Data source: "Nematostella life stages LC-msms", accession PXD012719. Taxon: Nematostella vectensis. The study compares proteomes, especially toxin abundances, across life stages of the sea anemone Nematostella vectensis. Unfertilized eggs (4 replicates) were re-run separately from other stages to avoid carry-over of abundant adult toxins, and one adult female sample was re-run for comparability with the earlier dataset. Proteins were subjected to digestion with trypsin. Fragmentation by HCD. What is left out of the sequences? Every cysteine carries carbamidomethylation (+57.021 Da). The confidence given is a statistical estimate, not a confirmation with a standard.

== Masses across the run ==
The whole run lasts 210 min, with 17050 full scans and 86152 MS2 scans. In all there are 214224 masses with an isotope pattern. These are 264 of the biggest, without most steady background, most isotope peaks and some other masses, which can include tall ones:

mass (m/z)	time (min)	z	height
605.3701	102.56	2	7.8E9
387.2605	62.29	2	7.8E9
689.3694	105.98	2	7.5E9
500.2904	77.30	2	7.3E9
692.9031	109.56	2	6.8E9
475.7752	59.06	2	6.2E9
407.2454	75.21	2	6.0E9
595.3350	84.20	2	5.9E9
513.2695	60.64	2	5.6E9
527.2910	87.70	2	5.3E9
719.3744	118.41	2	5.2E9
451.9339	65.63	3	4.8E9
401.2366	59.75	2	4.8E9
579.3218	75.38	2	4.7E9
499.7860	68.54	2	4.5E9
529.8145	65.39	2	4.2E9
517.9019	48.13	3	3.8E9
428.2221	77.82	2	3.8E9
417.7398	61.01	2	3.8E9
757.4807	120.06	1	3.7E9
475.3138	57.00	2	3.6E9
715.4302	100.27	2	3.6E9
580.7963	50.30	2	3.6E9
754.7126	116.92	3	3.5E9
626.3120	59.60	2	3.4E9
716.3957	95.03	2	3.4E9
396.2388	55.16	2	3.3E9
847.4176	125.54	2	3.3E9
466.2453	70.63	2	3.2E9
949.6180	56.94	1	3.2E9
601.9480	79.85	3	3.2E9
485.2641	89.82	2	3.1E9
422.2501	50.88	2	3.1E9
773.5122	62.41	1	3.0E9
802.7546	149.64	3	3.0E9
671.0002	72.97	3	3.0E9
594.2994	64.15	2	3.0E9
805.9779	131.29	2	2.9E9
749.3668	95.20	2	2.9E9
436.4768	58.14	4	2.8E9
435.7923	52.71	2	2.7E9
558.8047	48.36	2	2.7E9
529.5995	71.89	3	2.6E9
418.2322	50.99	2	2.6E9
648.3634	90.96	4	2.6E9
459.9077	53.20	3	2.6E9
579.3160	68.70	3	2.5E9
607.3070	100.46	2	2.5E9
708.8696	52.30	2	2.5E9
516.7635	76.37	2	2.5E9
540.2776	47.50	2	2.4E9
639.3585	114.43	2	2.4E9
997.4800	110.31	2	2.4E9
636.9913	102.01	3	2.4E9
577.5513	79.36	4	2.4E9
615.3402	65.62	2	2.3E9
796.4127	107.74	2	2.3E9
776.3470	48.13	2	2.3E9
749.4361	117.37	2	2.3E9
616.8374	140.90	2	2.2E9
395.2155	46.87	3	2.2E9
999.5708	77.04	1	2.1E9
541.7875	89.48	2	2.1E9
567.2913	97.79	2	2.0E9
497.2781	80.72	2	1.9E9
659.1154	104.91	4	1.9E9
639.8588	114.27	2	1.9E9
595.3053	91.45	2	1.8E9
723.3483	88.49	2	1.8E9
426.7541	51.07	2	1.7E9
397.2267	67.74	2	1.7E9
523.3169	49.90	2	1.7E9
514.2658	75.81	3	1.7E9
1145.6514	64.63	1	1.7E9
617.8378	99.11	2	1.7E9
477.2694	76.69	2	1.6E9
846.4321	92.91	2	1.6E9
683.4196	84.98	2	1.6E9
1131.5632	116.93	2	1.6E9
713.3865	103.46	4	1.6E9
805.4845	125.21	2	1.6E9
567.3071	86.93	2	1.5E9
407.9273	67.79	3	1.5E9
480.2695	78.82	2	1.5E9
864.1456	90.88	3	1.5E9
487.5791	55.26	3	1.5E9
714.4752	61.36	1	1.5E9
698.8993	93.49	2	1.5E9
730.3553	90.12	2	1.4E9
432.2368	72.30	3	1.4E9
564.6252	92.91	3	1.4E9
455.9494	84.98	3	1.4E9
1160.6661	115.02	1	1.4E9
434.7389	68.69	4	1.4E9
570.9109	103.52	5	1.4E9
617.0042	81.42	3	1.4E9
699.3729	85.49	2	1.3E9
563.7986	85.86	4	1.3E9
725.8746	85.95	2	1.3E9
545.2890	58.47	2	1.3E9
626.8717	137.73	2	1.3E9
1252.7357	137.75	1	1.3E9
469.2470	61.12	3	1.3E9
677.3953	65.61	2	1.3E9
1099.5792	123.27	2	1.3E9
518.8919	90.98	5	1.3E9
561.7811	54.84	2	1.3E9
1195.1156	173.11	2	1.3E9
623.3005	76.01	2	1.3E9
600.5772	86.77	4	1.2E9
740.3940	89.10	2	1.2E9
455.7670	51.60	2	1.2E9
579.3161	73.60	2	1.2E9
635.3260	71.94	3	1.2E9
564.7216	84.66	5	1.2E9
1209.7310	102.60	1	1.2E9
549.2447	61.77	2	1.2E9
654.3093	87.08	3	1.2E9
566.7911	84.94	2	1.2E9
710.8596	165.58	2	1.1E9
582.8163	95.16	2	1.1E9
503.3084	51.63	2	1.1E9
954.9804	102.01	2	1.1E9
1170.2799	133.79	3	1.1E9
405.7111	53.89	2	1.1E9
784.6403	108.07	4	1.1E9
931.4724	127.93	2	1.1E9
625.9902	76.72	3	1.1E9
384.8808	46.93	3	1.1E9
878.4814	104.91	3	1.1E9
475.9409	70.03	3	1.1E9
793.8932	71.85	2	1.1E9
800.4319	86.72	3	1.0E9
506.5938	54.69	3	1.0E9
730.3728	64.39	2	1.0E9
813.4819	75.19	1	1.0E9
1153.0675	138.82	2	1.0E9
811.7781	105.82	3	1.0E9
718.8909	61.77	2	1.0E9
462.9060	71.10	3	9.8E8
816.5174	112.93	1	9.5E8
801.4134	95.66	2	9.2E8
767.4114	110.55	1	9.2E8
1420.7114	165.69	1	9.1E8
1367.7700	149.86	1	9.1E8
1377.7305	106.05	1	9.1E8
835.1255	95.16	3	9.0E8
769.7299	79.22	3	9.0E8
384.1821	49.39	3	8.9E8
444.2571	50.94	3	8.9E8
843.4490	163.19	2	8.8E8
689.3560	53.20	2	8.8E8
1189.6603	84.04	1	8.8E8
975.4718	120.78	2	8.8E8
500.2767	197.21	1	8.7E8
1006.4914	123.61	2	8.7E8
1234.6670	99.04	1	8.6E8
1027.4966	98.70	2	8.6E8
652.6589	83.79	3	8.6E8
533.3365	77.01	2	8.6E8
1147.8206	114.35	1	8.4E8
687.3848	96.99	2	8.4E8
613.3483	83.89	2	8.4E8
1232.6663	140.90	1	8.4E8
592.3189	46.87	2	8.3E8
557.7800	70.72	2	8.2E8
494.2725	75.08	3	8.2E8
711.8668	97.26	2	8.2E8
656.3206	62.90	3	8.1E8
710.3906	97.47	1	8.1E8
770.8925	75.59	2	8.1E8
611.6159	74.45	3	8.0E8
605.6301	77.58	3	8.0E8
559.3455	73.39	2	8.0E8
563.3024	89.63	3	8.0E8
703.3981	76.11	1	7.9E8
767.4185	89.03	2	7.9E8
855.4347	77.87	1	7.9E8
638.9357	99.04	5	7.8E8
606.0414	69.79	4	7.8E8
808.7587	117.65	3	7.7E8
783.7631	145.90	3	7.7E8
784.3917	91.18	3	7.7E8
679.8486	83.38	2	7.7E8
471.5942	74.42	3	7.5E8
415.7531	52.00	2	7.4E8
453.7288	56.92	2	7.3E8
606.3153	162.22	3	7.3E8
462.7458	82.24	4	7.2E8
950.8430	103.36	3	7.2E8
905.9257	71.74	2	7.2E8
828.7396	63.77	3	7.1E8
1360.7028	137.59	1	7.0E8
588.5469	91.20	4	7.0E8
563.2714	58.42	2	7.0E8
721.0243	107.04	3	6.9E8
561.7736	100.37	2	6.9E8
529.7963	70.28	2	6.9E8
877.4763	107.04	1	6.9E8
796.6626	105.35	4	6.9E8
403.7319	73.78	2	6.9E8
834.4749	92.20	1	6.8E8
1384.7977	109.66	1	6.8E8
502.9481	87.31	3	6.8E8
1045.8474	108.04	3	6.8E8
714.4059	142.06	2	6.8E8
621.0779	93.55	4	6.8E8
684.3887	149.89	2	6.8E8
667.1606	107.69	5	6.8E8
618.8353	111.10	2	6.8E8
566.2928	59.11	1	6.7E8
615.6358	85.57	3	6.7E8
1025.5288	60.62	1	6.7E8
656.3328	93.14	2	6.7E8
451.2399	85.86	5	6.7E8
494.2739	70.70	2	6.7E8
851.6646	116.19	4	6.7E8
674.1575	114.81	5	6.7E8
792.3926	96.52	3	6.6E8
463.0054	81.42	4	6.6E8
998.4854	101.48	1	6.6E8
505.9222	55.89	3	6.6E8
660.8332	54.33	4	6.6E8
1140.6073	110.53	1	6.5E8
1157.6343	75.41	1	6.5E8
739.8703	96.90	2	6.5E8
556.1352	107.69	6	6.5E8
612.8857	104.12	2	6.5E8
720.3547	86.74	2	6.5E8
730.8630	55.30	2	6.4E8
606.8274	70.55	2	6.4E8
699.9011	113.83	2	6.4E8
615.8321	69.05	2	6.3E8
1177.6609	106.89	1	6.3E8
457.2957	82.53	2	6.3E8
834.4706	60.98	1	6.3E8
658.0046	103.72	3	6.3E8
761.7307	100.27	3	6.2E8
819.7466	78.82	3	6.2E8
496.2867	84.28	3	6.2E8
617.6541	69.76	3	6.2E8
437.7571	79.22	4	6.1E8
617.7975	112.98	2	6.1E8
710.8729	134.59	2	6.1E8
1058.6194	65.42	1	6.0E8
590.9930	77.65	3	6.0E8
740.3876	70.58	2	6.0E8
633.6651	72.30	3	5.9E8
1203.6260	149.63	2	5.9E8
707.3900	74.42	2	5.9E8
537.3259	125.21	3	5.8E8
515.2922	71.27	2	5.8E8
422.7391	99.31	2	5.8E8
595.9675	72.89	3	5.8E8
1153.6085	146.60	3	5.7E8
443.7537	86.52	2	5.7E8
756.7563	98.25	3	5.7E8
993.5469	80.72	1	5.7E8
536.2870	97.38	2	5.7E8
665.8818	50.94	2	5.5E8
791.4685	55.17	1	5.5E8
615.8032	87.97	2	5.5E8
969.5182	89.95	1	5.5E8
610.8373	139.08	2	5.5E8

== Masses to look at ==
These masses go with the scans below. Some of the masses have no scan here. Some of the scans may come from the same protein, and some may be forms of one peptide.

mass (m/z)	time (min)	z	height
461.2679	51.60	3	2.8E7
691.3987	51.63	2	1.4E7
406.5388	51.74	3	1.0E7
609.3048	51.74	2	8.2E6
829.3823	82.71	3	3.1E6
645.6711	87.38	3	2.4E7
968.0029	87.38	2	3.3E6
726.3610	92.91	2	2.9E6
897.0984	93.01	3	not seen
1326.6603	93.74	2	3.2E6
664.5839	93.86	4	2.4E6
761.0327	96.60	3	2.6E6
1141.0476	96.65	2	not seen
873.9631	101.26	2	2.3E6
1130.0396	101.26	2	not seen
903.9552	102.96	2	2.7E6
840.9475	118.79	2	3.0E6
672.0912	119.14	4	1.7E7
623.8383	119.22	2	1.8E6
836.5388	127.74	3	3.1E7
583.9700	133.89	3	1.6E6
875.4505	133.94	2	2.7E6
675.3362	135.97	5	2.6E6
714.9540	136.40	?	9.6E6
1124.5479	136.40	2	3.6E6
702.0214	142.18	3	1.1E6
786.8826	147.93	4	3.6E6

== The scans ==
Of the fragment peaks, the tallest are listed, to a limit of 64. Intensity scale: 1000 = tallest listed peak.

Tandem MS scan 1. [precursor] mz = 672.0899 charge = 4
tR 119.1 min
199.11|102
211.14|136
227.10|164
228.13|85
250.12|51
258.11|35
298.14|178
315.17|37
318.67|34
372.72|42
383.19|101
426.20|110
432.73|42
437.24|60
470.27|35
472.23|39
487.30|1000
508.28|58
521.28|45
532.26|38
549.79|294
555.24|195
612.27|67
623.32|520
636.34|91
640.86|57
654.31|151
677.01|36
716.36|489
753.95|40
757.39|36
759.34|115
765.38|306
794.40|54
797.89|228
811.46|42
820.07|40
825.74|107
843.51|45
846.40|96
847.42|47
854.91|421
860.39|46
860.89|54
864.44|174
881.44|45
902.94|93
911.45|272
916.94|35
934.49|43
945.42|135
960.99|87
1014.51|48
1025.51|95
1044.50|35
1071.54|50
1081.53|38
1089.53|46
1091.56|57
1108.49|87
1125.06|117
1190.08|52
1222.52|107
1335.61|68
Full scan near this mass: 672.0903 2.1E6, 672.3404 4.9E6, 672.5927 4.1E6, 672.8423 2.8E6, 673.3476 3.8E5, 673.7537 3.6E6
Matches:
1) PIPEAQEVLNYWFGGPERDPSKR - 0.99
Identified fragments: 199.11 (int PE-CO), 211.14 (b2), 227.10 (int PE), 228.13 (int LN), 258.11 (int QE), 298.14 (int PEA), 426.20 (int PEAQ), 437.24 (b4), 470.27 (y4-NH3), 487.30 (y4), 508.28 (b5), 521.28 (y9(2+)), 532.26 (y13(3+)), 549.79 (y10(2+)), 555.24 (int PEAQE), 623.32 (y11(2+)), 636.34 (b6), 654.31 (int PEAQEV), 716.36 (y12(2+)), 765.38 (b7), 797.89 (y13(2+)), 825.74 (y21(3+)), 846.40 (y14-NH3(2+)), 847.42 (b8-NH3), 854.91 (y14(2+)), 864.44 (b8), 902.94 (y15-NH3(2+)), 911.45 (y15(2+)), 960.99 (y16(2+)), 1025.51 (y17(2+)), 1081.53 (y10-NH3), 1089.53 (y18(2+)), 1091.56 (b10), 1125.06 (y19(2+))

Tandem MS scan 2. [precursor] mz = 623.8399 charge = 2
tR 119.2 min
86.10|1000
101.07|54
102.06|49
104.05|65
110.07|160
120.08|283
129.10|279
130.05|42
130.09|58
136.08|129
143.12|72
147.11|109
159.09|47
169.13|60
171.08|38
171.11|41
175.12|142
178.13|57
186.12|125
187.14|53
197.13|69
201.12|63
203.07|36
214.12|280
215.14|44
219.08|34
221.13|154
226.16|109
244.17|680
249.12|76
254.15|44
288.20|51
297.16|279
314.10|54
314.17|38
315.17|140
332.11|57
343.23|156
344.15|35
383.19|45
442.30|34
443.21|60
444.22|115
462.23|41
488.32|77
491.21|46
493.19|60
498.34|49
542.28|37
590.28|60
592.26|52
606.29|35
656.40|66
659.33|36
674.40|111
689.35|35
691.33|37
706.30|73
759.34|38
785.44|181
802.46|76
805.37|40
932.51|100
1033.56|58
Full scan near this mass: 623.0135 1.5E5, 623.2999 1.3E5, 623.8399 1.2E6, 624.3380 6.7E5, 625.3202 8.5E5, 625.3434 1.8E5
Matches:
1) [Carbamyl]-GITFEDVVVPK - 0.85
Identified fragments: 86.10 (immonium L/I), 102.06 (immonium E), 120.08 (immonium F), 129.10 (y1-H2O), 130.09 (y1-NH3), 147.11 (y1), 169.13 (int VP-CO), 186.12 (a2), 187.14 (int IT-CO), 197.13 (int VP), 214.12 (b2), 215.14 (int IT), 221.13 (int TF-CO), 226.16 (y2-H2O), 244.17 (y2), 249.12 (int TF), 297.16 (b3-H2O), 314.17 (int DVV), 315.17 (b3), 343.23 (y3), 344.15 (int EDV), 442.30 (y4), 443.21 (int EDVV), 444.22 (b4-H2O), 462.23 (b4), 491.21 (int FEDV), 493.19 (int TFED), 656.40 (y6), 706.30 (b6), 785.44 (y7), 805.37 (b7), 932.51 (y8), 1033.56 (y9)

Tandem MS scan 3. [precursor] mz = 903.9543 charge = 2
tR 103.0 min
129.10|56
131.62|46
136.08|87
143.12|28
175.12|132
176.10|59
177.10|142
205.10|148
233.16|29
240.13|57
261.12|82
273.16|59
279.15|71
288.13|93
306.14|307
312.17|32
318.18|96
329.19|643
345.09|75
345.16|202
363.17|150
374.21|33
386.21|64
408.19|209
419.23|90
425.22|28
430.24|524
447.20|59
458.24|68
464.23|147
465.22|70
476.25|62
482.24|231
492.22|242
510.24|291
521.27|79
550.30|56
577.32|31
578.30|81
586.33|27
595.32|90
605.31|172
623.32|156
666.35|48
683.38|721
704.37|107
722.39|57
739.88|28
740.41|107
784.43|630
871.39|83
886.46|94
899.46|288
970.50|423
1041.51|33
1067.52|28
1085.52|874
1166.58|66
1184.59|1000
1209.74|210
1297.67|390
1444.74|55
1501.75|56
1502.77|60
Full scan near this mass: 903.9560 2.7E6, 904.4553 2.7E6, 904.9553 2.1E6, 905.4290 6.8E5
Matches:
1) GFTGFIVDADTPGVTPGR - 0.99
Identified fragments: 175.12 (y1), 177.10 (a2), 205.10 (b2), 288.13 (b3-H2O), 306.14 (b3), 312.17 (y3-NH3), 318.18 (int GFI), 329.19 (y3), 345.16 (b4-H2O), 363.17 (b4), 419.23 (int TGFI), 430.24 (y4), 482.24 (a5), 492.22 (b5-H2O), 510.24 (b5), 586.33 (y6), 595.32 (a6), 605.31 (b6-H2O), 623.32 (b6), 683.38 (y7), 704.37 (b7-H2O), 722.39 (b7), 784.43 (y8), 899.46 (y9), 970.50 (y10), 1067.52 (y11-H2O), 1085.52 (y11), 1166.58 (y12-H2O), 1184.59 (y12), 1297.67 (y13), 1444.74 (y14), 1501.75 (y15)

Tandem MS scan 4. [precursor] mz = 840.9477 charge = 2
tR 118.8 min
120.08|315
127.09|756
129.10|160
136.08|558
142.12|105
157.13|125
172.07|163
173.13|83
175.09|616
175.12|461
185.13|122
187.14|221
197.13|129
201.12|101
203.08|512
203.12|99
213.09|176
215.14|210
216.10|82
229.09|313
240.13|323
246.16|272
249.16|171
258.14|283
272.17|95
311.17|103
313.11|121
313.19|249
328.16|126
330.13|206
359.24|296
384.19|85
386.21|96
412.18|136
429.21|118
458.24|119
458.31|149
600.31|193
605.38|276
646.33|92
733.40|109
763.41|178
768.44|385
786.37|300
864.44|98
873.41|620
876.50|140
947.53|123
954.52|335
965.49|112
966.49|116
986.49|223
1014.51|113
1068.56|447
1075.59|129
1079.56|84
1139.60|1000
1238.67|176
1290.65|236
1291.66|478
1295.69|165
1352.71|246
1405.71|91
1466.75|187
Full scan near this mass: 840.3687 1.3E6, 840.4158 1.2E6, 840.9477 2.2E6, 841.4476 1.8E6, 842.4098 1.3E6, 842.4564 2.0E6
Matches:
1) ITNGGVANWYFVLAR - 0.99
Identified fragments: 120.08 (immonium F), 136.08 (immonium Y), 175.12 (y1), 187.14 (a2), 197.13 (b2-H2O), 215.14 (b2), 229.09 (int NGG), 246.16 (y2), 311.17 (b3-H2O), 328.16 (int NGGV), 359.24 (y3), 458.31 (y4), 605.38 (y5), 768.44 (y6), 954.52 (y7), 1068.56 (y8), 1139.60 (y9), 1238.67 (y10), 1295.69 (y11), 1352.71 (y12), 1466.75 (y13)

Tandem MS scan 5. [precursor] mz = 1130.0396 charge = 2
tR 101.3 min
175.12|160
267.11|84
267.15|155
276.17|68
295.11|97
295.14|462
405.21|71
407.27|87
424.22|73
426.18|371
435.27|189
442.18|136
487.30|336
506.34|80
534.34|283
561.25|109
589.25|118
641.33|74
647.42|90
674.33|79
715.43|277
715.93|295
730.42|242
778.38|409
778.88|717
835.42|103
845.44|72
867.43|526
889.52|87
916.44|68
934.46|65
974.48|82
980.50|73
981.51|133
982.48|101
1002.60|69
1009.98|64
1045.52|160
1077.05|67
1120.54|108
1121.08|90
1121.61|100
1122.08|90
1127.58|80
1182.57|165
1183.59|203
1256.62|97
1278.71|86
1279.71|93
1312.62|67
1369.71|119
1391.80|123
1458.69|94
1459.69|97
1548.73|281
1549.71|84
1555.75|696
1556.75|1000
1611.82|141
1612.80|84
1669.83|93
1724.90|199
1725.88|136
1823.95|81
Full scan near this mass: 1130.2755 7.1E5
Matches:
1) FFMYLPFEHAEDKDLQAR picked at isotope +2 - 0.99
Identified fragments: 175.12 (y1), 267.15 (a2), 295.14 (b2), 426.18 (b3), 442.18 (int FMY), 487.30 (y4), 561.25 (a4), 589.25 (b4), 730.42 (y6), 778.38 (y13(2+)), 778.88 (y13(2+) iso1), 845.44 (y7), 916.44 (y15(2+)), 974.48 (y8), 1045.52 (y9), 1120.54 (p-NH3(2+)), 1182.57 (y10), 1458.69 (y12), 1459.69 (y12 iso1), 1555.75 (y13), 1556.75 (y13 iso1)

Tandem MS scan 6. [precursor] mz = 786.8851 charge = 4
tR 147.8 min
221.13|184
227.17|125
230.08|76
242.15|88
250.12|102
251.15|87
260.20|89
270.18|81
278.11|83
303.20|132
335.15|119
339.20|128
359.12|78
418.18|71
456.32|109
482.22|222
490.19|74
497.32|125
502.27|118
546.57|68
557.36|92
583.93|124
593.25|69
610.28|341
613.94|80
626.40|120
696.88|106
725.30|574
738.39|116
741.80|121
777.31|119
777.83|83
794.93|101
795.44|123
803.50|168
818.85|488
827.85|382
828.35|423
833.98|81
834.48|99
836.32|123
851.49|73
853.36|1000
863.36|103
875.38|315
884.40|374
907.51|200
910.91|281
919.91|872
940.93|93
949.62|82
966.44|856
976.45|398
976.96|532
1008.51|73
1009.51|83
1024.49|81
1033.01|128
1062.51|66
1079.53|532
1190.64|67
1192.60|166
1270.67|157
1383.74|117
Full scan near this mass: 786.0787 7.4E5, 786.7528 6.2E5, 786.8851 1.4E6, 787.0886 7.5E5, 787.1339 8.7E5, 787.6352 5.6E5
Matches:
1) NDELKHWEEDADATLALIILQDQFCR picked at isotope +1 - 0.99
Identified fragments: 227.17 (int LI), 230.08 (b2), 242.15 (int LQ), 335.15 (y2), 359.12 (b3), 418.18 (y6-H2O(2+)), 482.22 (y3), 593.25 (y4-NH3), 610.28 (y4), 725.30 (y5), 741.80 (b12(2+)), 818.85 (b14-H2O(2+)), 827.85 (b14(2+)), 828.35 (b14(2+) iso1), 853.36 (y6), 875.38 (b15-H2O(2+)), 884.40 (b15(2+)), 910.91 (b16-H2O(2+)), 919.91 (b16(2+)), 966.44 (y7), 976.45 (b17(2+)), 976.96 (b17(2+) iso1), 1024.49 (b18-NH3(2+)), 1033.01 (b18(2+)), 1062.51 (y8-NH3), 1079.53 (y8), 1192.60 (y9)

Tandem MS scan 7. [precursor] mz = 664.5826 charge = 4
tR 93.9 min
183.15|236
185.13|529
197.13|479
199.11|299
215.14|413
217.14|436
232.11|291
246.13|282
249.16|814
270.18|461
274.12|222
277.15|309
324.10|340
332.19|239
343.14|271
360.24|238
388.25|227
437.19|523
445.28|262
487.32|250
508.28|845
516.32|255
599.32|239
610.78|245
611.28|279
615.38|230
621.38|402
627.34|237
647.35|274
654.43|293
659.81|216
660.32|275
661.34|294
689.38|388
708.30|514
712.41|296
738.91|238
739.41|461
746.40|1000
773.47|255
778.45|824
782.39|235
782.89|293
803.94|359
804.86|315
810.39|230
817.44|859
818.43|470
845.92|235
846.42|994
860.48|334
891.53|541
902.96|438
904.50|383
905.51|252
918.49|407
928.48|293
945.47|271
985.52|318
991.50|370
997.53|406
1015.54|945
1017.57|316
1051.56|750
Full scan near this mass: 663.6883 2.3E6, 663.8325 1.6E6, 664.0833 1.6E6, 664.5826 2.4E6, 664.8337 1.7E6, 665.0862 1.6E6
Matches:
1) MIKEPIMAAYCVTEPTAGSDVAGIK picked at isotope +3 - 0.90
Identified fragments: 217.14 (a2), 274.12 (int MAA), 388.25 (y4), 437.19 (int MAAY), 487.32 (y5), 508.28 (y11(2+)), 599.32 (b5), 689.38 (y7), 712.41 (b6), 746.40 (y8), 810.39 (b14-H2O(2+)), 817.44 (y9), 918.49 (y10), 985.52 (b9), 997.53 (y11-H2O), 1015.54 (y11)

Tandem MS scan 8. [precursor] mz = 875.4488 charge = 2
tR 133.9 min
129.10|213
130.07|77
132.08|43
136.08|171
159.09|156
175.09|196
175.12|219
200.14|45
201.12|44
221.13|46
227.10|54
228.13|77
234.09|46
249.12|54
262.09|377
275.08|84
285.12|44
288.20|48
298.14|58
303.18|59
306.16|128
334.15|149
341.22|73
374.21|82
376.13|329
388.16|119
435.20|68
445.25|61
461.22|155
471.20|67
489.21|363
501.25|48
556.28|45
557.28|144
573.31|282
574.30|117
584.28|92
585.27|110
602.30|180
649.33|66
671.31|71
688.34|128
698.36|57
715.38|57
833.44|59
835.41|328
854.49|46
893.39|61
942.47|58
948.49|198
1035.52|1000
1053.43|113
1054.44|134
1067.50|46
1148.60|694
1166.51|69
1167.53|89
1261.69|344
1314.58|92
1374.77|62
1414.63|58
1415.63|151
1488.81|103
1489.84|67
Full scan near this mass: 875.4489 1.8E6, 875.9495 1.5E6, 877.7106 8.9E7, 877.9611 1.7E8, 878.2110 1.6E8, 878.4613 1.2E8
Matches:
1) TCNLLISLFDQAAQR - 0.99
Identified fragments: 175.12 (y1), 200.14 (int NL-CO), 201.12 (int IS), 228.13 (int NL), 234.09 (a2), 262.09 (b2), 275.08 (int CN), 303.18 (y2), 341.22 (int NLL), 374.21 (y3), 376.13 (b3), 388.16 (int CNL), 445.25 (y4), 461.22 (a4), 471.20 (b4-H2O), 489.21 (b4), 501.25 (int CNLL), 556.28 (y5-NH3), 573.31 (y5), 574.30 (a5), 584.28 (b5-H2O), 585.27 (b5-NH3), 602.30 (b5), 671.31 (y6-NH3), 688.34 (y6), 698.36 (b6-NH3), 715.38 (b6), 835.41 (y7), 948.49 (y8), 1035.52 (y9), 1148.60 (y10), 1261.69 (y11), 1374.77 (y12), 1488.81 (y13)

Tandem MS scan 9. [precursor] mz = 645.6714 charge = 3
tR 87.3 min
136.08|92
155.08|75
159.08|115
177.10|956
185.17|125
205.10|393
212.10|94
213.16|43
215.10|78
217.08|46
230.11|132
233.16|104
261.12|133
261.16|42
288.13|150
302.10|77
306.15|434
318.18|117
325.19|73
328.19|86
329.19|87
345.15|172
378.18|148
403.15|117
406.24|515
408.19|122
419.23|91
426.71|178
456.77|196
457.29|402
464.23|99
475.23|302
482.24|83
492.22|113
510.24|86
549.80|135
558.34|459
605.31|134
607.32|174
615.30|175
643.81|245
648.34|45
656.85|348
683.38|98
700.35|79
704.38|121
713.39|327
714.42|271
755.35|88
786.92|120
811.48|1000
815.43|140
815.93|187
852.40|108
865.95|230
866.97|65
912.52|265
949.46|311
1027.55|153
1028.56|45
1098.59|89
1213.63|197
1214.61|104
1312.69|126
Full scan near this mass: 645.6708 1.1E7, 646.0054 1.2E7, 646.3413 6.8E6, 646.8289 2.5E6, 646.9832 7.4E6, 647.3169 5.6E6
Against scan 3, this peptide measures about 128.10 Da heavier. The peaks in common include that scan's b2, b3 and b5. Shifted by that mass: that scan's y3 to 457.29 (y4 here), y4 to 558.34 (y5 here), y6 to 714.42 (y7 here), y7 to 811.48 (y8 here), y8 to 912.52 (y9 here).
Matches:
1) GFTGFIVDADTPGVTPGRK - 0.99
Identified fragments: 155.08 (int PG), 159.08 (int TG), 177.10 (a2), 185.17 (int IV-CO), 205.10 (b2), 213.16 (int IV), 215.10 (int VD), 217.08 (int DT), 233.16 (int FI-CO), 261.16 (int FI), 288.13 (b3-H2O), 302.10 (int DAD), 306.15 (b3), 318.18 (int GFI), 328.19 (int IVD), 345.15 (b4-H2O), 403.15 (int DADT), 406.24 (y8(2+)), 419.23 (int TGFI), 456.77 (y9(2+)), 457.29 (y4), 482.24 (a5), 492.22 (b5-H2O), 510.24 (b5), 549.80 (y11(2+)), 558.34 (y5), 605.31 (b6-H2O), 607.32 (y12(2+)), 648.34 (y13-NH3(2+)), 656.85 (y13(2+)), 704.38 (b7-H2O), 713.39 (y14(2+)), 714.42 (y7), 786.92 (y15(2+)), 811.48 (y8), 815.43 (y16(2+)), 815.93 (y16(2+) iso1), 865.95 (y17(2+)), 912.52 (y9), 1027.55 (y10), 1098.59 (y11), 1213.63 (y12), 1312.69 (y13)

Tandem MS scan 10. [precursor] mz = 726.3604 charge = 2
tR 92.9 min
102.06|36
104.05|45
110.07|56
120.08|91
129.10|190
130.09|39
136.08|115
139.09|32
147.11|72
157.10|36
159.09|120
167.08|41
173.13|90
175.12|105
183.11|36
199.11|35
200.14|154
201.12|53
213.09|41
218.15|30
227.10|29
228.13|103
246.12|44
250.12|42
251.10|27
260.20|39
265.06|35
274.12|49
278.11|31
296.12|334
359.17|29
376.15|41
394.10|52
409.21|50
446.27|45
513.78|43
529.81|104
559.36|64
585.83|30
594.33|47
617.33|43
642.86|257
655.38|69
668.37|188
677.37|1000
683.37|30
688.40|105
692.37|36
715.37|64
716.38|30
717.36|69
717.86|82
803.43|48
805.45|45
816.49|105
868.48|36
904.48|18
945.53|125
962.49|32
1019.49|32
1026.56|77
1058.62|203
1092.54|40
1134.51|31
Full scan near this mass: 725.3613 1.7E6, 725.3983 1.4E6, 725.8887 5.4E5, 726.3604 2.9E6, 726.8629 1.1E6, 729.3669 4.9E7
Matches:
1) NLMEGVECSLVAK picked at isotope +2 - 0.99
Identified fragments: 102.06 (immonium E), 104.05 (immonium M), 129.10 (y1-H2O), 130.09 (y1-NH3), 147.11 (y1), 200.14 (a2), 201.12 (y2-NH3), 218.15 (y2), 228.13 (b2), 359.17 (b3), 677.37 (y6), 962.49 (y9)

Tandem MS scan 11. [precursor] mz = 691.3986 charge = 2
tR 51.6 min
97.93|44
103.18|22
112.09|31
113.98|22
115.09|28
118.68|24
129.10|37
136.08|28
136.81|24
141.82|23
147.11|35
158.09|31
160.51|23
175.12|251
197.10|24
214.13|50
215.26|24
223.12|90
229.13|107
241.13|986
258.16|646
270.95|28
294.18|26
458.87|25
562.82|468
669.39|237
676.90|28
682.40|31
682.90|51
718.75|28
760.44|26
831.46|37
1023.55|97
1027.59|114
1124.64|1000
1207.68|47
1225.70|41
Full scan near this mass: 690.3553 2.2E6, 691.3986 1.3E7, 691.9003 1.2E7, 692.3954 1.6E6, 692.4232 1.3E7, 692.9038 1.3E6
Matches:
1) TRPPVASSAVGLAR - 0.90
Identified fragments: 112.09 (immonium R-NH3), 158.09 (y1-NH3), 175.12 (y1), 229.13 (y2-NH3), 241.13 (b2-NH3), 258.16 (b2), 294.18 (int PPV), 562.82 (y12(2+)), 682.40 (p-H2O(2+)), 682.90 (p-H2O(2+) iso1), 760.44 (y8), 831.46 (y9), 1023.55 (b11), 1027.59 (y11), 1124.64 (y12), 1207.68 (b13)

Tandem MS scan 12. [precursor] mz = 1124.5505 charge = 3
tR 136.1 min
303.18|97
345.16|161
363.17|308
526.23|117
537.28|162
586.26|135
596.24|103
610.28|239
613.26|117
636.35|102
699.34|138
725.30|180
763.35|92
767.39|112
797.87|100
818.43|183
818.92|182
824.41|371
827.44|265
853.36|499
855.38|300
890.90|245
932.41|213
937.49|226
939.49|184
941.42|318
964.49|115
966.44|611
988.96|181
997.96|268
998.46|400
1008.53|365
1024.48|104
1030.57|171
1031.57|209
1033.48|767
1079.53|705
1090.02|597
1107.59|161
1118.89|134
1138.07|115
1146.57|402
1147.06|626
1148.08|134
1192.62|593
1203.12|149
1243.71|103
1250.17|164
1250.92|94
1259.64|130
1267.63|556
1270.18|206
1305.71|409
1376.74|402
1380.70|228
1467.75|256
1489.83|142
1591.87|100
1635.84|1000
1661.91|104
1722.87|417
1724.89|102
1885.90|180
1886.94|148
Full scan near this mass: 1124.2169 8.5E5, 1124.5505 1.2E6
Matches:
1) ARNDELKHWEEDADATLALIILQDQFCR picked at isotope +1 - 0.99
Identified fragments: 586.26 (b5), 610.28 (y4), 699.34 (b6), 725.30 (y5), 797.87 (b13(2+)), 827.44 (b7), 853.36 (y6), 855.38 (b14(2+)), 890.90 (b15(2+)), 932.41 (b16-H2O(2+)), 941.42 (b16(2+)), 964.49 (b8), 966.44 (y7), 988.96 (b17-H2O(2+)), 997.96 (b17(2+)), 998.46 (b17(2+) iso1), 1024.48 (b18-H2O(2+)), 1033.48 (b18(2+)), 1079.53 (y8), 1090.02 (b19(2+)), 1146.57 (b20(2+)), 1147.06 (b20(2+) iso1), 1192.62 (y9), 1203.12 (b21(2+)), 1259.64 (b22(2+)), 1305.71 (y10), 1376.74 (y11), 1489.83 (y12), 1661.91 (y14)

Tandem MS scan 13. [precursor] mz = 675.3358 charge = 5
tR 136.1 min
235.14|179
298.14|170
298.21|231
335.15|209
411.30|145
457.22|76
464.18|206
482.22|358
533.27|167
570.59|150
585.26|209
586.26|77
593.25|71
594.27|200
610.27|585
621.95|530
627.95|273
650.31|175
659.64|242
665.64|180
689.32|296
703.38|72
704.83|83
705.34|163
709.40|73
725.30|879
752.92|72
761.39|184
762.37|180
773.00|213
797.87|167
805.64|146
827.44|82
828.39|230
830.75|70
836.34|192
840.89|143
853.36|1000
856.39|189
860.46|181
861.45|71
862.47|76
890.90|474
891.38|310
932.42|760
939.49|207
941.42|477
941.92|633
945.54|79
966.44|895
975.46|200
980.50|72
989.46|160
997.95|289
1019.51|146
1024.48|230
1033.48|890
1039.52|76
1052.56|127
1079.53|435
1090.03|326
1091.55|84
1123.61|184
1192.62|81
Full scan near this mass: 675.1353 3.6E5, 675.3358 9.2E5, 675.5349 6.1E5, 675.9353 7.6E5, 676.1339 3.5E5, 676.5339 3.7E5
Matches:
1) ARNDELKHWEEDADATLALIILQDQFCR picked at isotope +2 - 0.99
Identified fragments: 298.21 (int LAL), 335.15 (y2), 411.30 (int LALI), 457.22 (b4), 482.22 (y3), 570.59 (b14(3+)), 586.26 (b5), 593.25 (y4-NH3), 594.27 (b15(3+)), 610.27 (y4), 627.95 (b16(3+)), 665.64 (b17(3+)), 689.32 (b18(3+)), 704.83 (b11(2+)), 725.30 (y5), 797.87 (b13(2+)), 827.44 (b7), 836.34 (y6-NH3), 853.36 (y6), 890.90 (b15(2+)), 932.42 (b16-H2O(2+)), 941.42 (b16(2+)), 941.92 (b16(2+) iso1), 966.44 (y7), 989.46 (b17-NH3(2+)), 997.95 (b17(2+)), 1024.48 (b18-H2O(2+)), 1033.48 (b18(2+)), 1079.53 (y8), 1090.03 (b19(2+)), 1192.62 (y9)

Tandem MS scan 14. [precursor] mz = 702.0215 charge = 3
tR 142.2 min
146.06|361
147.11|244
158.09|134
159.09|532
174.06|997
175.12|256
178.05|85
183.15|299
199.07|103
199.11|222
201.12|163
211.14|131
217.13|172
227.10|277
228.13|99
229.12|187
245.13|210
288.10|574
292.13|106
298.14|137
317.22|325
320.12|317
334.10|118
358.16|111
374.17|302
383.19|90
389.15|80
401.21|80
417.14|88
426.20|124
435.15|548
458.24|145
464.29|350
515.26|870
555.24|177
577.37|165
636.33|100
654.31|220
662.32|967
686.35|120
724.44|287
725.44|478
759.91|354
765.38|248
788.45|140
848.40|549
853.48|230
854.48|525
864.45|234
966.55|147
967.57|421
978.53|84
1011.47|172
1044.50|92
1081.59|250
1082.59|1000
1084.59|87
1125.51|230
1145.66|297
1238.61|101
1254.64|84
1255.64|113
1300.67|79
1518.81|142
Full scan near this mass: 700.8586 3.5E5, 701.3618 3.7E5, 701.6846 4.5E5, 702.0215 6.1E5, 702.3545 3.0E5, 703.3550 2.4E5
Matches:
1) PIPEAQEVLNYWFGGPER picked at isotope +2 - 0.99
Identified fragments: 158.09 (y1-NH3), 159.09 (immonium W), 175.12 (y1), 183.15 (a2), 211.14 (b2), 298.14 (int PEA), 401.21 (y3), 426.20 (int PEAQ), 458.24 (y4), 515.26 (y5), 555.24 (int PEAQE), 636.33 (b6), 654.31 (int PEAQEV), 662.32 (y6), 765.38 (b7), 848.40 (y7), 864.45 (b8), 1011.47 (y8), 1125.51 (y9), 1254.64 (b11), 1255.64 (b11 iso1)

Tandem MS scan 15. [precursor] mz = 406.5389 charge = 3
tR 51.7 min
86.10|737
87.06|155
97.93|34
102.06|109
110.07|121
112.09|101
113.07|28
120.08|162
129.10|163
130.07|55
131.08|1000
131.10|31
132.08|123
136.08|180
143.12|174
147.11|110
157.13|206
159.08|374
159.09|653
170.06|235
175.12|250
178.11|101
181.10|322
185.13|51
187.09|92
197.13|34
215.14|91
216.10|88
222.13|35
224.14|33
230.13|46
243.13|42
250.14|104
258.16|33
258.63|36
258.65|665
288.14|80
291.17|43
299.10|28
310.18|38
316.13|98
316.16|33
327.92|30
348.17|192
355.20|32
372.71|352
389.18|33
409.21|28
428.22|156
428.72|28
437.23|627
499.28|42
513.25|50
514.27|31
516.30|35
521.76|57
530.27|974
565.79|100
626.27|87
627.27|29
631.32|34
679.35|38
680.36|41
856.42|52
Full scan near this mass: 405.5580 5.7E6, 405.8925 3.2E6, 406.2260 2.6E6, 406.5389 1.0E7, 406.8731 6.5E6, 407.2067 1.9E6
Matches:
1) SAWEIDQGRR - 0.99
Identified fragments: 86.10 (immonium L/I), 102.06 (immonium E), 112.09 (immonium R-NH3), 131.08 (a2), 159.08 (b2), 159.09 (immonium W), 175.12 (y1), 215.14 (int EI-CO), 243.13 (int EI), 250.14 (y4-NH3(2+)), 258.65 (y4(2+)), 288.14 (int WE-CO), 316.13 (int WE), 316.16 (y5(2+)), 372.71 (y6(2+)), 428.22 (y7-H2O(2+)), 428.72 (y7-NH3(2+)), 437.23 (y7(2+)), 499.28 (y4-NH3), 513.25 (b9-H2O(2+)), 516.30 (y4), 521.76 (y8-NH3(2+)), 530.27 (y8(2+)), 565.79 (y9(2+)), 631.32 (y5), 856.42 (y7-NH3)

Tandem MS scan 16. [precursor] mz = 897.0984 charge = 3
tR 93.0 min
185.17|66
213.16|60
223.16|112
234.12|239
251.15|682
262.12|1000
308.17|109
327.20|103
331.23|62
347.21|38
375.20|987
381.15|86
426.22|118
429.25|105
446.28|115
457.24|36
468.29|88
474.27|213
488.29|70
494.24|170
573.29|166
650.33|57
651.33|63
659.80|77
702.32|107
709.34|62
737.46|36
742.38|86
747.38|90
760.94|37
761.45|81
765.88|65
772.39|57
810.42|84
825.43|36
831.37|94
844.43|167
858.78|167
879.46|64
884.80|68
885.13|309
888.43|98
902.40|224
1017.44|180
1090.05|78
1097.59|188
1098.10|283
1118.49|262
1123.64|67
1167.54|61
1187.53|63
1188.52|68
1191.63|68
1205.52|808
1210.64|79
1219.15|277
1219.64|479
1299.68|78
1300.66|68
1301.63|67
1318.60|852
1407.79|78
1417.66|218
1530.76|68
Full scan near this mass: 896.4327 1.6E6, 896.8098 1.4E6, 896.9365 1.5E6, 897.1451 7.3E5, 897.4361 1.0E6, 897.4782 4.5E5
Matches:
1) AIGRENTPEEQEFLDNPPPGYKW picked at isotope +2 - 0.60
Identified fragments: 650.33 (y5), 742.38 (b7), 747.38 (y6), 844.43 (y7)

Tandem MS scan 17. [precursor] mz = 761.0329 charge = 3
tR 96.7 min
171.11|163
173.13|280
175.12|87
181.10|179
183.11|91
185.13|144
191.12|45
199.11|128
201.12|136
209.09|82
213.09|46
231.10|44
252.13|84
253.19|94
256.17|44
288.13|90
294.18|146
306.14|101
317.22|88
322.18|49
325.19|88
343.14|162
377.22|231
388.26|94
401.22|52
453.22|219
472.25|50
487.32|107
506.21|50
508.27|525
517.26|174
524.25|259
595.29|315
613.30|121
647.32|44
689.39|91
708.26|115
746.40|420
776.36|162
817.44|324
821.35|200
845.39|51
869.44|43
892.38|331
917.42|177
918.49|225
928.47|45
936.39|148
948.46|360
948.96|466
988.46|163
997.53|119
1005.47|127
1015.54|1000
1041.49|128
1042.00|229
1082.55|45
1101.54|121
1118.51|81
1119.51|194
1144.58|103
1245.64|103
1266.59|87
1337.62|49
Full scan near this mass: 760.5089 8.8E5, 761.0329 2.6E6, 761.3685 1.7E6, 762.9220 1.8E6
Matches:
1) EPIMAAYCVTEPTAGSDVAGIK picked at isotope +1 - 0.99
Identified fragments: 171.11 (int VA), 173.13 (int VT-CO), 183.11 (int VT-H2O), 199.11 (a2), 201.12 (int VT), 209.09 (b2-H2O), 213.09 (int TE-H2O), 231.10 (int TE), 306.14 (int AAY), 317.22 (y3), 322.18 (b3-H2O), 388.26 (y4), 453.22 (b4-H2O), 487.32 (y5), 508.27 (y11(2+)), 524.25 (b5-H2O), 595.29 (b6-H2O), 613.30 (b6), 647.32 (int PIMAAY), 689.39 (y7), 746.40 (y8), 776.36 (b7), 817.44 (y9), 918.49 (y10), 936.39 (b8), 997.53 (y11-H2O), 1015.54 (y11), 1118.51 (b10-H2O), 1119.51 (b10-H2O iso1), 1144.58 (y12), 1245.64 (y13)

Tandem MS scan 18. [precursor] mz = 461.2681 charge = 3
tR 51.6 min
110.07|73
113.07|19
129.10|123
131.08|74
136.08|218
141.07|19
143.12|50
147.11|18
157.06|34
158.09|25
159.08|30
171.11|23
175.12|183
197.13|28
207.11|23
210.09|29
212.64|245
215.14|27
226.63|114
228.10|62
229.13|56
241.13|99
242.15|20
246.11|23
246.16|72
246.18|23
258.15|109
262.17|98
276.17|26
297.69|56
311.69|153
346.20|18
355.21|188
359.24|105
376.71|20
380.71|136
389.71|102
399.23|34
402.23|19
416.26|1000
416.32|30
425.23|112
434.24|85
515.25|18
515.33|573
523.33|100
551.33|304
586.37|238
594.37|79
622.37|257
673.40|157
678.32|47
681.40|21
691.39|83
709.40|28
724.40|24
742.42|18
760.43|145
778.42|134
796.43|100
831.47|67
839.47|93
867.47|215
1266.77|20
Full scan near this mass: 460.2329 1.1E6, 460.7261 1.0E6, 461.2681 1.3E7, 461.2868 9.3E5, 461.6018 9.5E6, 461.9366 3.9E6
The same neutral mass as scan 11, at another charge and at about the same time. Recurring here: that scan's b2, y1, y8 and y9.
Matches:
1) TRPPVASSAVGLAR - 0.99
Identified fragments: 131.08 (int AS-CO), 141.07 (int AS-H2O), 143.12 (int VA-CO), 158.09 (y1-NH3), 159.08 (int AS), 171.11 (int VA), 175.12 (y1), 197.13 (int PV), 226.63 (b4(2+)), 228.10 (int ASS-H2O), 229.13 (y2-NH3), 241.13 (b2-NH3), 242.15 (int GLA), 246.11 (int ASS), 246.16 (y2), 258.15 (b2), 276.17 (b5(2+)), 311.69 (b6(2+)), 346.20 (b7-H2O(2+)), 355.21 (b3), 359.24 (y3), 389.71 (b8-H2O(2+)), 399.23 (y4-NH3), 416.26 (y4), 425.23 (b9-H2O(2+)), 434.24 (b9(2+)), 515.33 (y5), 523.33 (a5), 551.33 (b5), 586.37 (y6), 594.37 (a6), 622.37 (b6), 673.40 (y7), 681.40 (a7), 691.39 (b7-H2O), 709.40 (b7), 742.42 (y8-H2O), 760.43 (y8), 778.42 (b8-H2O), 796.43 (b8), 831.47 (y9), 839.47 (a9), 867.47 (b9)

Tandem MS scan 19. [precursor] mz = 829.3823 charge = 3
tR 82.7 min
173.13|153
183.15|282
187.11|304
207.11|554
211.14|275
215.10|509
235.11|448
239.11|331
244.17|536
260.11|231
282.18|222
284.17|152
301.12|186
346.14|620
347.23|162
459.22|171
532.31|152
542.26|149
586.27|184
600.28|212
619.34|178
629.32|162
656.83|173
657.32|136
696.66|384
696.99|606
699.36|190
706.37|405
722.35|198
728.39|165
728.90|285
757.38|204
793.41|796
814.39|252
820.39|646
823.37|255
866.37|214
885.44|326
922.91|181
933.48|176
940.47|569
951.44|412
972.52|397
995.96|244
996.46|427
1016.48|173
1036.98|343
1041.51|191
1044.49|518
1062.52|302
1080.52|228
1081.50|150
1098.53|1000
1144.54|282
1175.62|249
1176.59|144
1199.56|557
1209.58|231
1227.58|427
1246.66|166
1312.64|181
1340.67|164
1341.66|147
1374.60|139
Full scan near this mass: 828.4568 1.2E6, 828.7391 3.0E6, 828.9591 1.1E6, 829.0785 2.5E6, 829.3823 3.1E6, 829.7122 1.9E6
Matches:
1) HTSSPPFCDGSHIELPSEFNAR picked at isotope +1 - 0.90
Identified fragments: 239.11 (b2), 656.83 (y11(2+)), 820.39 (y7), 823.37 (p-NH3(3+)), 933.48 (y8), 1036.98 (y18(2+)), 1062.52 (y9), 1175.62 (y10)

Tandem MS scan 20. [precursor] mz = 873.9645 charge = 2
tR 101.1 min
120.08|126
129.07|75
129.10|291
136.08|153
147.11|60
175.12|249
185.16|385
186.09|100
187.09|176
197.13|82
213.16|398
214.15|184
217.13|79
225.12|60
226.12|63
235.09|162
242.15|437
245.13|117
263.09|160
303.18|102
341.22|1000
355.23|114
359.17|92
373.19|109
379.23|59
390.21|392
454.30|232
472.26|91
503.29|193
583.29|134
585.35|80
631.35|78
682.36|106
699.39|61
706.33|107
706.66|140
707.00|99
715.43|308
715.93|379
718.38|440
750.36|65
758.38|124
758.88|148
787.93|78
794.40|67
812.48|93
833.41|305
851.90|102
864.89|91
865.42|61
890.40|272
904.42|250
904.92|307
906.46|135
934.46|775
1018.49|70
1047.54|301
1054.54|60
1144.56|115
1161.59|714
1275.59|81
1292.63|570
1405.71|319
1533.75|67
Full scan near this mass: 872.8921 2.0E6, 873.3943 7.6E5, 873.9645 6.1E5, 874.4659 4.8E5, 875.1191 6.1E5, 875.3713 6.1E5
Matches:
1) VLQLMNLTDSQLSQR picked at isotope +1 - 0.99
Identified fragments: 175.12 (y1), 185.16 (a2), 213.16 (b2), 214.15 (int LQ-CO), 242.15 (int LQ), 245.13 (int LM), 303.18 (y2), 341.22 (b3), 355.23 (int LQL), 359.17 (int LMN), 373.19 (int QLM), 390.21 (y3), 454.30 (b4), 472.26 (int LMNL), 503.29 (y4), 585.35 (b5), 631.35 (y5), 682.36 (b6-NH3), 699.39 (b6), 718.38 (y6), 758.38 (y13-H2O(2+)), 758.88 (y13-NH3(2+)), 812.48 (b7), 833.41 (y7), 934.46 (y8), 1047.54 (y9), 1144.56 (y10-NH3), 1161.59 (y10), 1275.59 (y11-NH3), 1292.63 (y11), 1405.71 (y12), 1533.75 (y13)

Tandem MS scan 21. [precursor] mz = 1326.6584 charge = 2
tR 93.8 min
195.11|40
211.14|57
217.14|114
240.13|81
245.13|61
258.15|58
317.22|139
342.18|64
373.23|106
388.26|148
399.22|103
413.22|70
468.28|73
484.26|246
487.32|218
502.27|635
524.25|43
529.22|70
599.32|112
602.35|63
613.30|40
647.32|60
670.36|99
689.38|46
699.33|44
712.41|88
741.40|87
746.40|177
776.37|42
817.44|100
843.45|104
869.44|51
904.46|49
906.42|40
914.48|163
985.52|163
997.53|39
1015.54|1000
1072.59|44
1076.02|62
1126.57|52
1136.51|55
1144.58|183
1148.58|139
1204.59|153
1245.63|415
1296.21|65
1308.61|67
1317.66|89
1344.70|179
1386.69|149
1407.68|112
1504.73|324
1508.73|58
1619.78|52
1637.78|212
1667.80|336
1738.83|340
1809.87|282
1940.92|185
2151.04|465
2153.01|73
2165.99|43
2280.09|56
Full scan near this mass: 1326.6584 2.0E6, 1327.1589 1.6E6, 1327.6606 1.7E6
Matches:
1) MIKEPIMAAYCVTEPTAGSDVAGIK - 0.99
Identified fragments: 211.14 (int PI), 217.14 (a2), 240.13 (int KE-H2O), 245.13 (b2), 258.15 (int KE), 317.22 (y3), 342.18 (int PIM), 373.23 (b3), 388.26 (y4), 413.22 (int PIMA), 468.28 (int IKEP), 484.26 (b4-H2O), 487.32 (y5), 502.27 (b4), 529.22 (int PTAGSD), 599.32 (b5), 602.35 (y6), 647.32 (int PIMAAY), 689.38 (y7), 712.41 (b6), 746.40 (y8), 817.44 (y9), 843.45 (b7), 914.48 (b8), 985.52 (b9), 997.53 (y11-H2O), 1015.54 (y11), 1076.02 (y21(2+)), 1126.57 (y12-H2O), 1144.58 (y12), 1148.58 (b10), 1204.59 (y23(2+)), 1245.63 (y13), 1308.61 (b11), 1317.66 (p-H2O(2+)), 1344.70 (y14), 1407.68 (b12), 1504.73 (y15), 1508.73 (b13), 1637.78 (b14), 1667.80 (y16), 1738.83 (y17), 1809.87 (y18), 1940.92 (y19), 2151.04 (y21), 2165.99 (b20), 2280.09 (y22)

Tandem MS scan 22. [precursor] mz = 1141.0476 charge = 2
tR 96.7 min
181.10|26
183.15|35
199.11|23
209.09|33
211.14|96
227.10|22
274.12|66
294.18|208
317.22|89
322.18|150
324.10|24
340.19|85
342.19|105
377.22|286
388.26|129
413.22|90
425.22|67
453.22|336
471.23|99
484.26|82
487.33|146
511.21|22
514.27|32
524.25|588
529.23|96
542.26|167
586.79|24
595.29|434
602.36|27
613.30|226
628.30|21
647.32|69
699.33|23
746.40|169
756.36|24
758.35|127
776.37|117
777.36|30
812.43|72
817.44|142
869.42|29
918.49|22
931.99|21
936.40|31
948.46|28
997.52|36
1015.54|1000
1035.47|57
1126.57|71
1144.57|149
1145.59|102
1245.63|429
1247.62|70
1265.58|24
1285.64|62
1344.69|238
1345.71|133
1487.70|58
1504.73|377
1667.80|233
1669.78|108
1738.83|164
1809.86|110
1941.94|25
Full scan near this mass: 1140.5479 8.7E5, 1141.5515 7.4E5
Matches:
1) EPIMAAYCVTEPTAGSDVAGIK picked at isotope +1 - 0.99
Identified fragments: 183.15 (int PI-CO), 199.11 (a2), 209.09 (b2-H2O), 211.14 (int PI), 227.10 (b2), 274.12 (int MAA), 317.22 (y3), 322.18 (b3-H2O), 324.10 (int YC), 340.19 (b3), 342.19 (int PIM), 388.26 (y4), 413.22 (int PIMA), 453.22 (b4-H2O), 471.23 (b4), 484.26 (int PIMAA), 487.33 (y5), 514.27 (a5), 524.25 (b5-H2O), 529.23 (int PTAGSD), 542.26 (b5), 595.29 (b6-H2O), 602.36 (y6), 613.30 (b6), 647.32 (int PIMAAY), 746.40 (y8), 758.35 (b7-H2O), 776.37 (b7), 817.44 (y9), 918.49 (y10), 936.40 (b8), 997.52 (y11-H2O), 1015.54 (y11), 1035.47 (b9), 1126.57 (y12-H2O), 1144.57 (y12), 1245.63 (y13), 1344.69 (y14), 1487.70 (y15-NH3), 1504.73 (y15), 1667.80 (y16), 1738.83 (y17), 1809.86 (y18)

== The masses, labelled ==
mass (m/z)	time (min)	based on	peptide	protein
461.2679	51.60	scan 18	TRPPVASSAVGLAR	Medium-chain specific acyl-CoA dehydrogenase, mitochondrial (A7SNP7)
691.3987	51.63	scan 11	TRPPVASSAVGLAR	Medium-chain specific acyl-CoA dehydrogenase, mitochondrial (A7SNP7)
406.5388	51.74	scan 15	SAWEIDQGRR	Medium-chain specific acyl-CoA dehydrogenase, mitochondrial (A7SNP7)
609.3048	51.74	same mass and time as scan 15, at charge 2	SAWEIDQGRR	Medium-chain specific acyl-CoA dehydrogenase, mitochondrial (A7SNP7)
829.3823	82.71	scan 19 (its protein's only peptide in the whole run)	HTSSPPFCDGSHIELPSEFNAR picked at isotope +1	Iron-binding zinc finger CDGSH type domain-containing protein (A7RWC5) (rests on one peptide)
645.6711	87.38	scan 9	GFTGFIVDADTPGVTPGRK	Medium-chain specific acyl-CoA dehydrogenase, mitochondrial (A7SNP7)
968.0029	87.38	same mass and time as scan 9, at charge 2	GFTGFIVDADTPGVTPGRK	Medium-chain specific acyl-CoA dehydrogenase, mitochondrial (A7SNP7)
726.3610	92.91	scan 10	NLMEGVECSLVAK picked at isotope +2	Importin N-terminal domain-containing protein (A7RIM5)
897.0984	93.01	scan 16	AIGRENTPEEQEFLDNPPPGYKW picked at isotope +2 (uncertain)	DUF924-domain-containing protein (A7SLK6), if the peptide is right
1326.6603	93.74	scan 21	MIKEPIMAAYCVTEPTAGSDVAGIK	Medium-chain specific acyl-CoA dehydrogenase, mitochondrial (A7SNP7)
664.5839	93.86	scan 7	MIKEPIMAAYCVTEPTAGSDVAGIK picked at isotope +3	Medium-chain specific acyl-CoA dehydrogenase, mitochondrial (A7SNP7)
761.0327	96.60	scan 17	EPIMAAYCVTEPTAGSDVAGIK picked at isotope +1	Medium-chain specific acyl-CoA dehydrogenase, mitochondrial (A7SNP7)
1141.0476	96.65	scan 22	EPIMAAYCVTEPTAGSDVAGIK picked at isotope +1	Medium-chain specific acyl-CoA dehydrogenase, mitochondrial (A7SNP7)
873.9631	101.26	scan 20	VLQLMNLTDSQLSQR picked at isotope +1	Importin N-terminal domain-containing protein (A7RIM5)
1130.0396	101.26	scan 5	FFMYLPFEHAEDKDLQAR picked at isotope +2	DUF924-domain-containing protein (A7SLK6)
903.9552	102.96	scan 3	GFTGFIVDADTPGVTPGR	Medium-chain specific acyl-CoA dehydrogenase, mitochondrial (A7SNP7)
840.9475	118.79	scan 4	ITNGGVANWYFVLAR	Medium-chain specific acyl-CoA dehydrogenase, mitochondrial (A7SNP7)
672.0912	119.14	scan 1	PIPEAQEVLNYWFGGPERDPSKR	DUF924-domain-containing protein (A7SLK6)
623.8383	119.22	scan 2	[Carbamyl]-GITFEDVVVPK	Medium-chain specific acyl-CoA dehydrogenase, mitochondrial (A7SNP7)
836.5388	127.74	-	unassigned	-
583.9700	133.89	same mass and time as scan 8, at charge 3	TCNLLISLFDQAAQR	Importin N-terminal domain-containing protein (A7RIM5)
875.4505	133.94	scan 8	TCNLLISLFDQAAQR	Importin N-terminal domain-containing protein (A7RIM5)
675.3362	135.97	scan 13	ARNDELKHWEEDADATLALIILQDQFCR picked at isotope +2	DUF924-domain-containing protein (A7SLK6)
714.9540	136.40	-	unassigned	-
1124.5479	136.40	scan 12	ARNDELKHWEEDADATLALIILQDQFCR picked at isotope +1	DUF924-domain-containing protein (A7SLK6)
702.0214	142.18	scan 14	PIPEAQEVLNYWFGGPER picked at isotope +2	DUF924-domain-containing protein (A7SLK6)
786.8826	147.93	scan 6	NDELKHWEEDADATLALIILQDQFCR picked at isotope +1	DUF924-domain-containing protein (A7SLK6)

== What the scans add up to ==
- Scans 1, 5, 6, 12, 13 and 14: 5 peptides of DUF924-domain-containing protein (NEMVEDRAFT_v1g214160, A7SLK6). These scans cover residues 2-24, 101-128 and 168-185 of its 254 residues. Scan 16 may belong here too.
- Scans 2, 3, 4, 7, 9, 11, 15, 17, 18, 21 and 22: 8 peptides of Medium-chain specific acyl-CoA dehydrogenase, mitochondrial (NEMVEDRAFT_v1g125111, A7SNP7). These scans cover residues 118-142, 161-175, 185-203, 216-226, 247-260 and 307-316 of its 392 residues.
- Scans 8, 10 and 20: 3 peptides of Importin N-terminal domain-containing protein (NEMVEDRAFT_v1g30364, A7RIM5). These scans cover residues 450-464, 520-534 and 1035-1047 of its 1068 residues.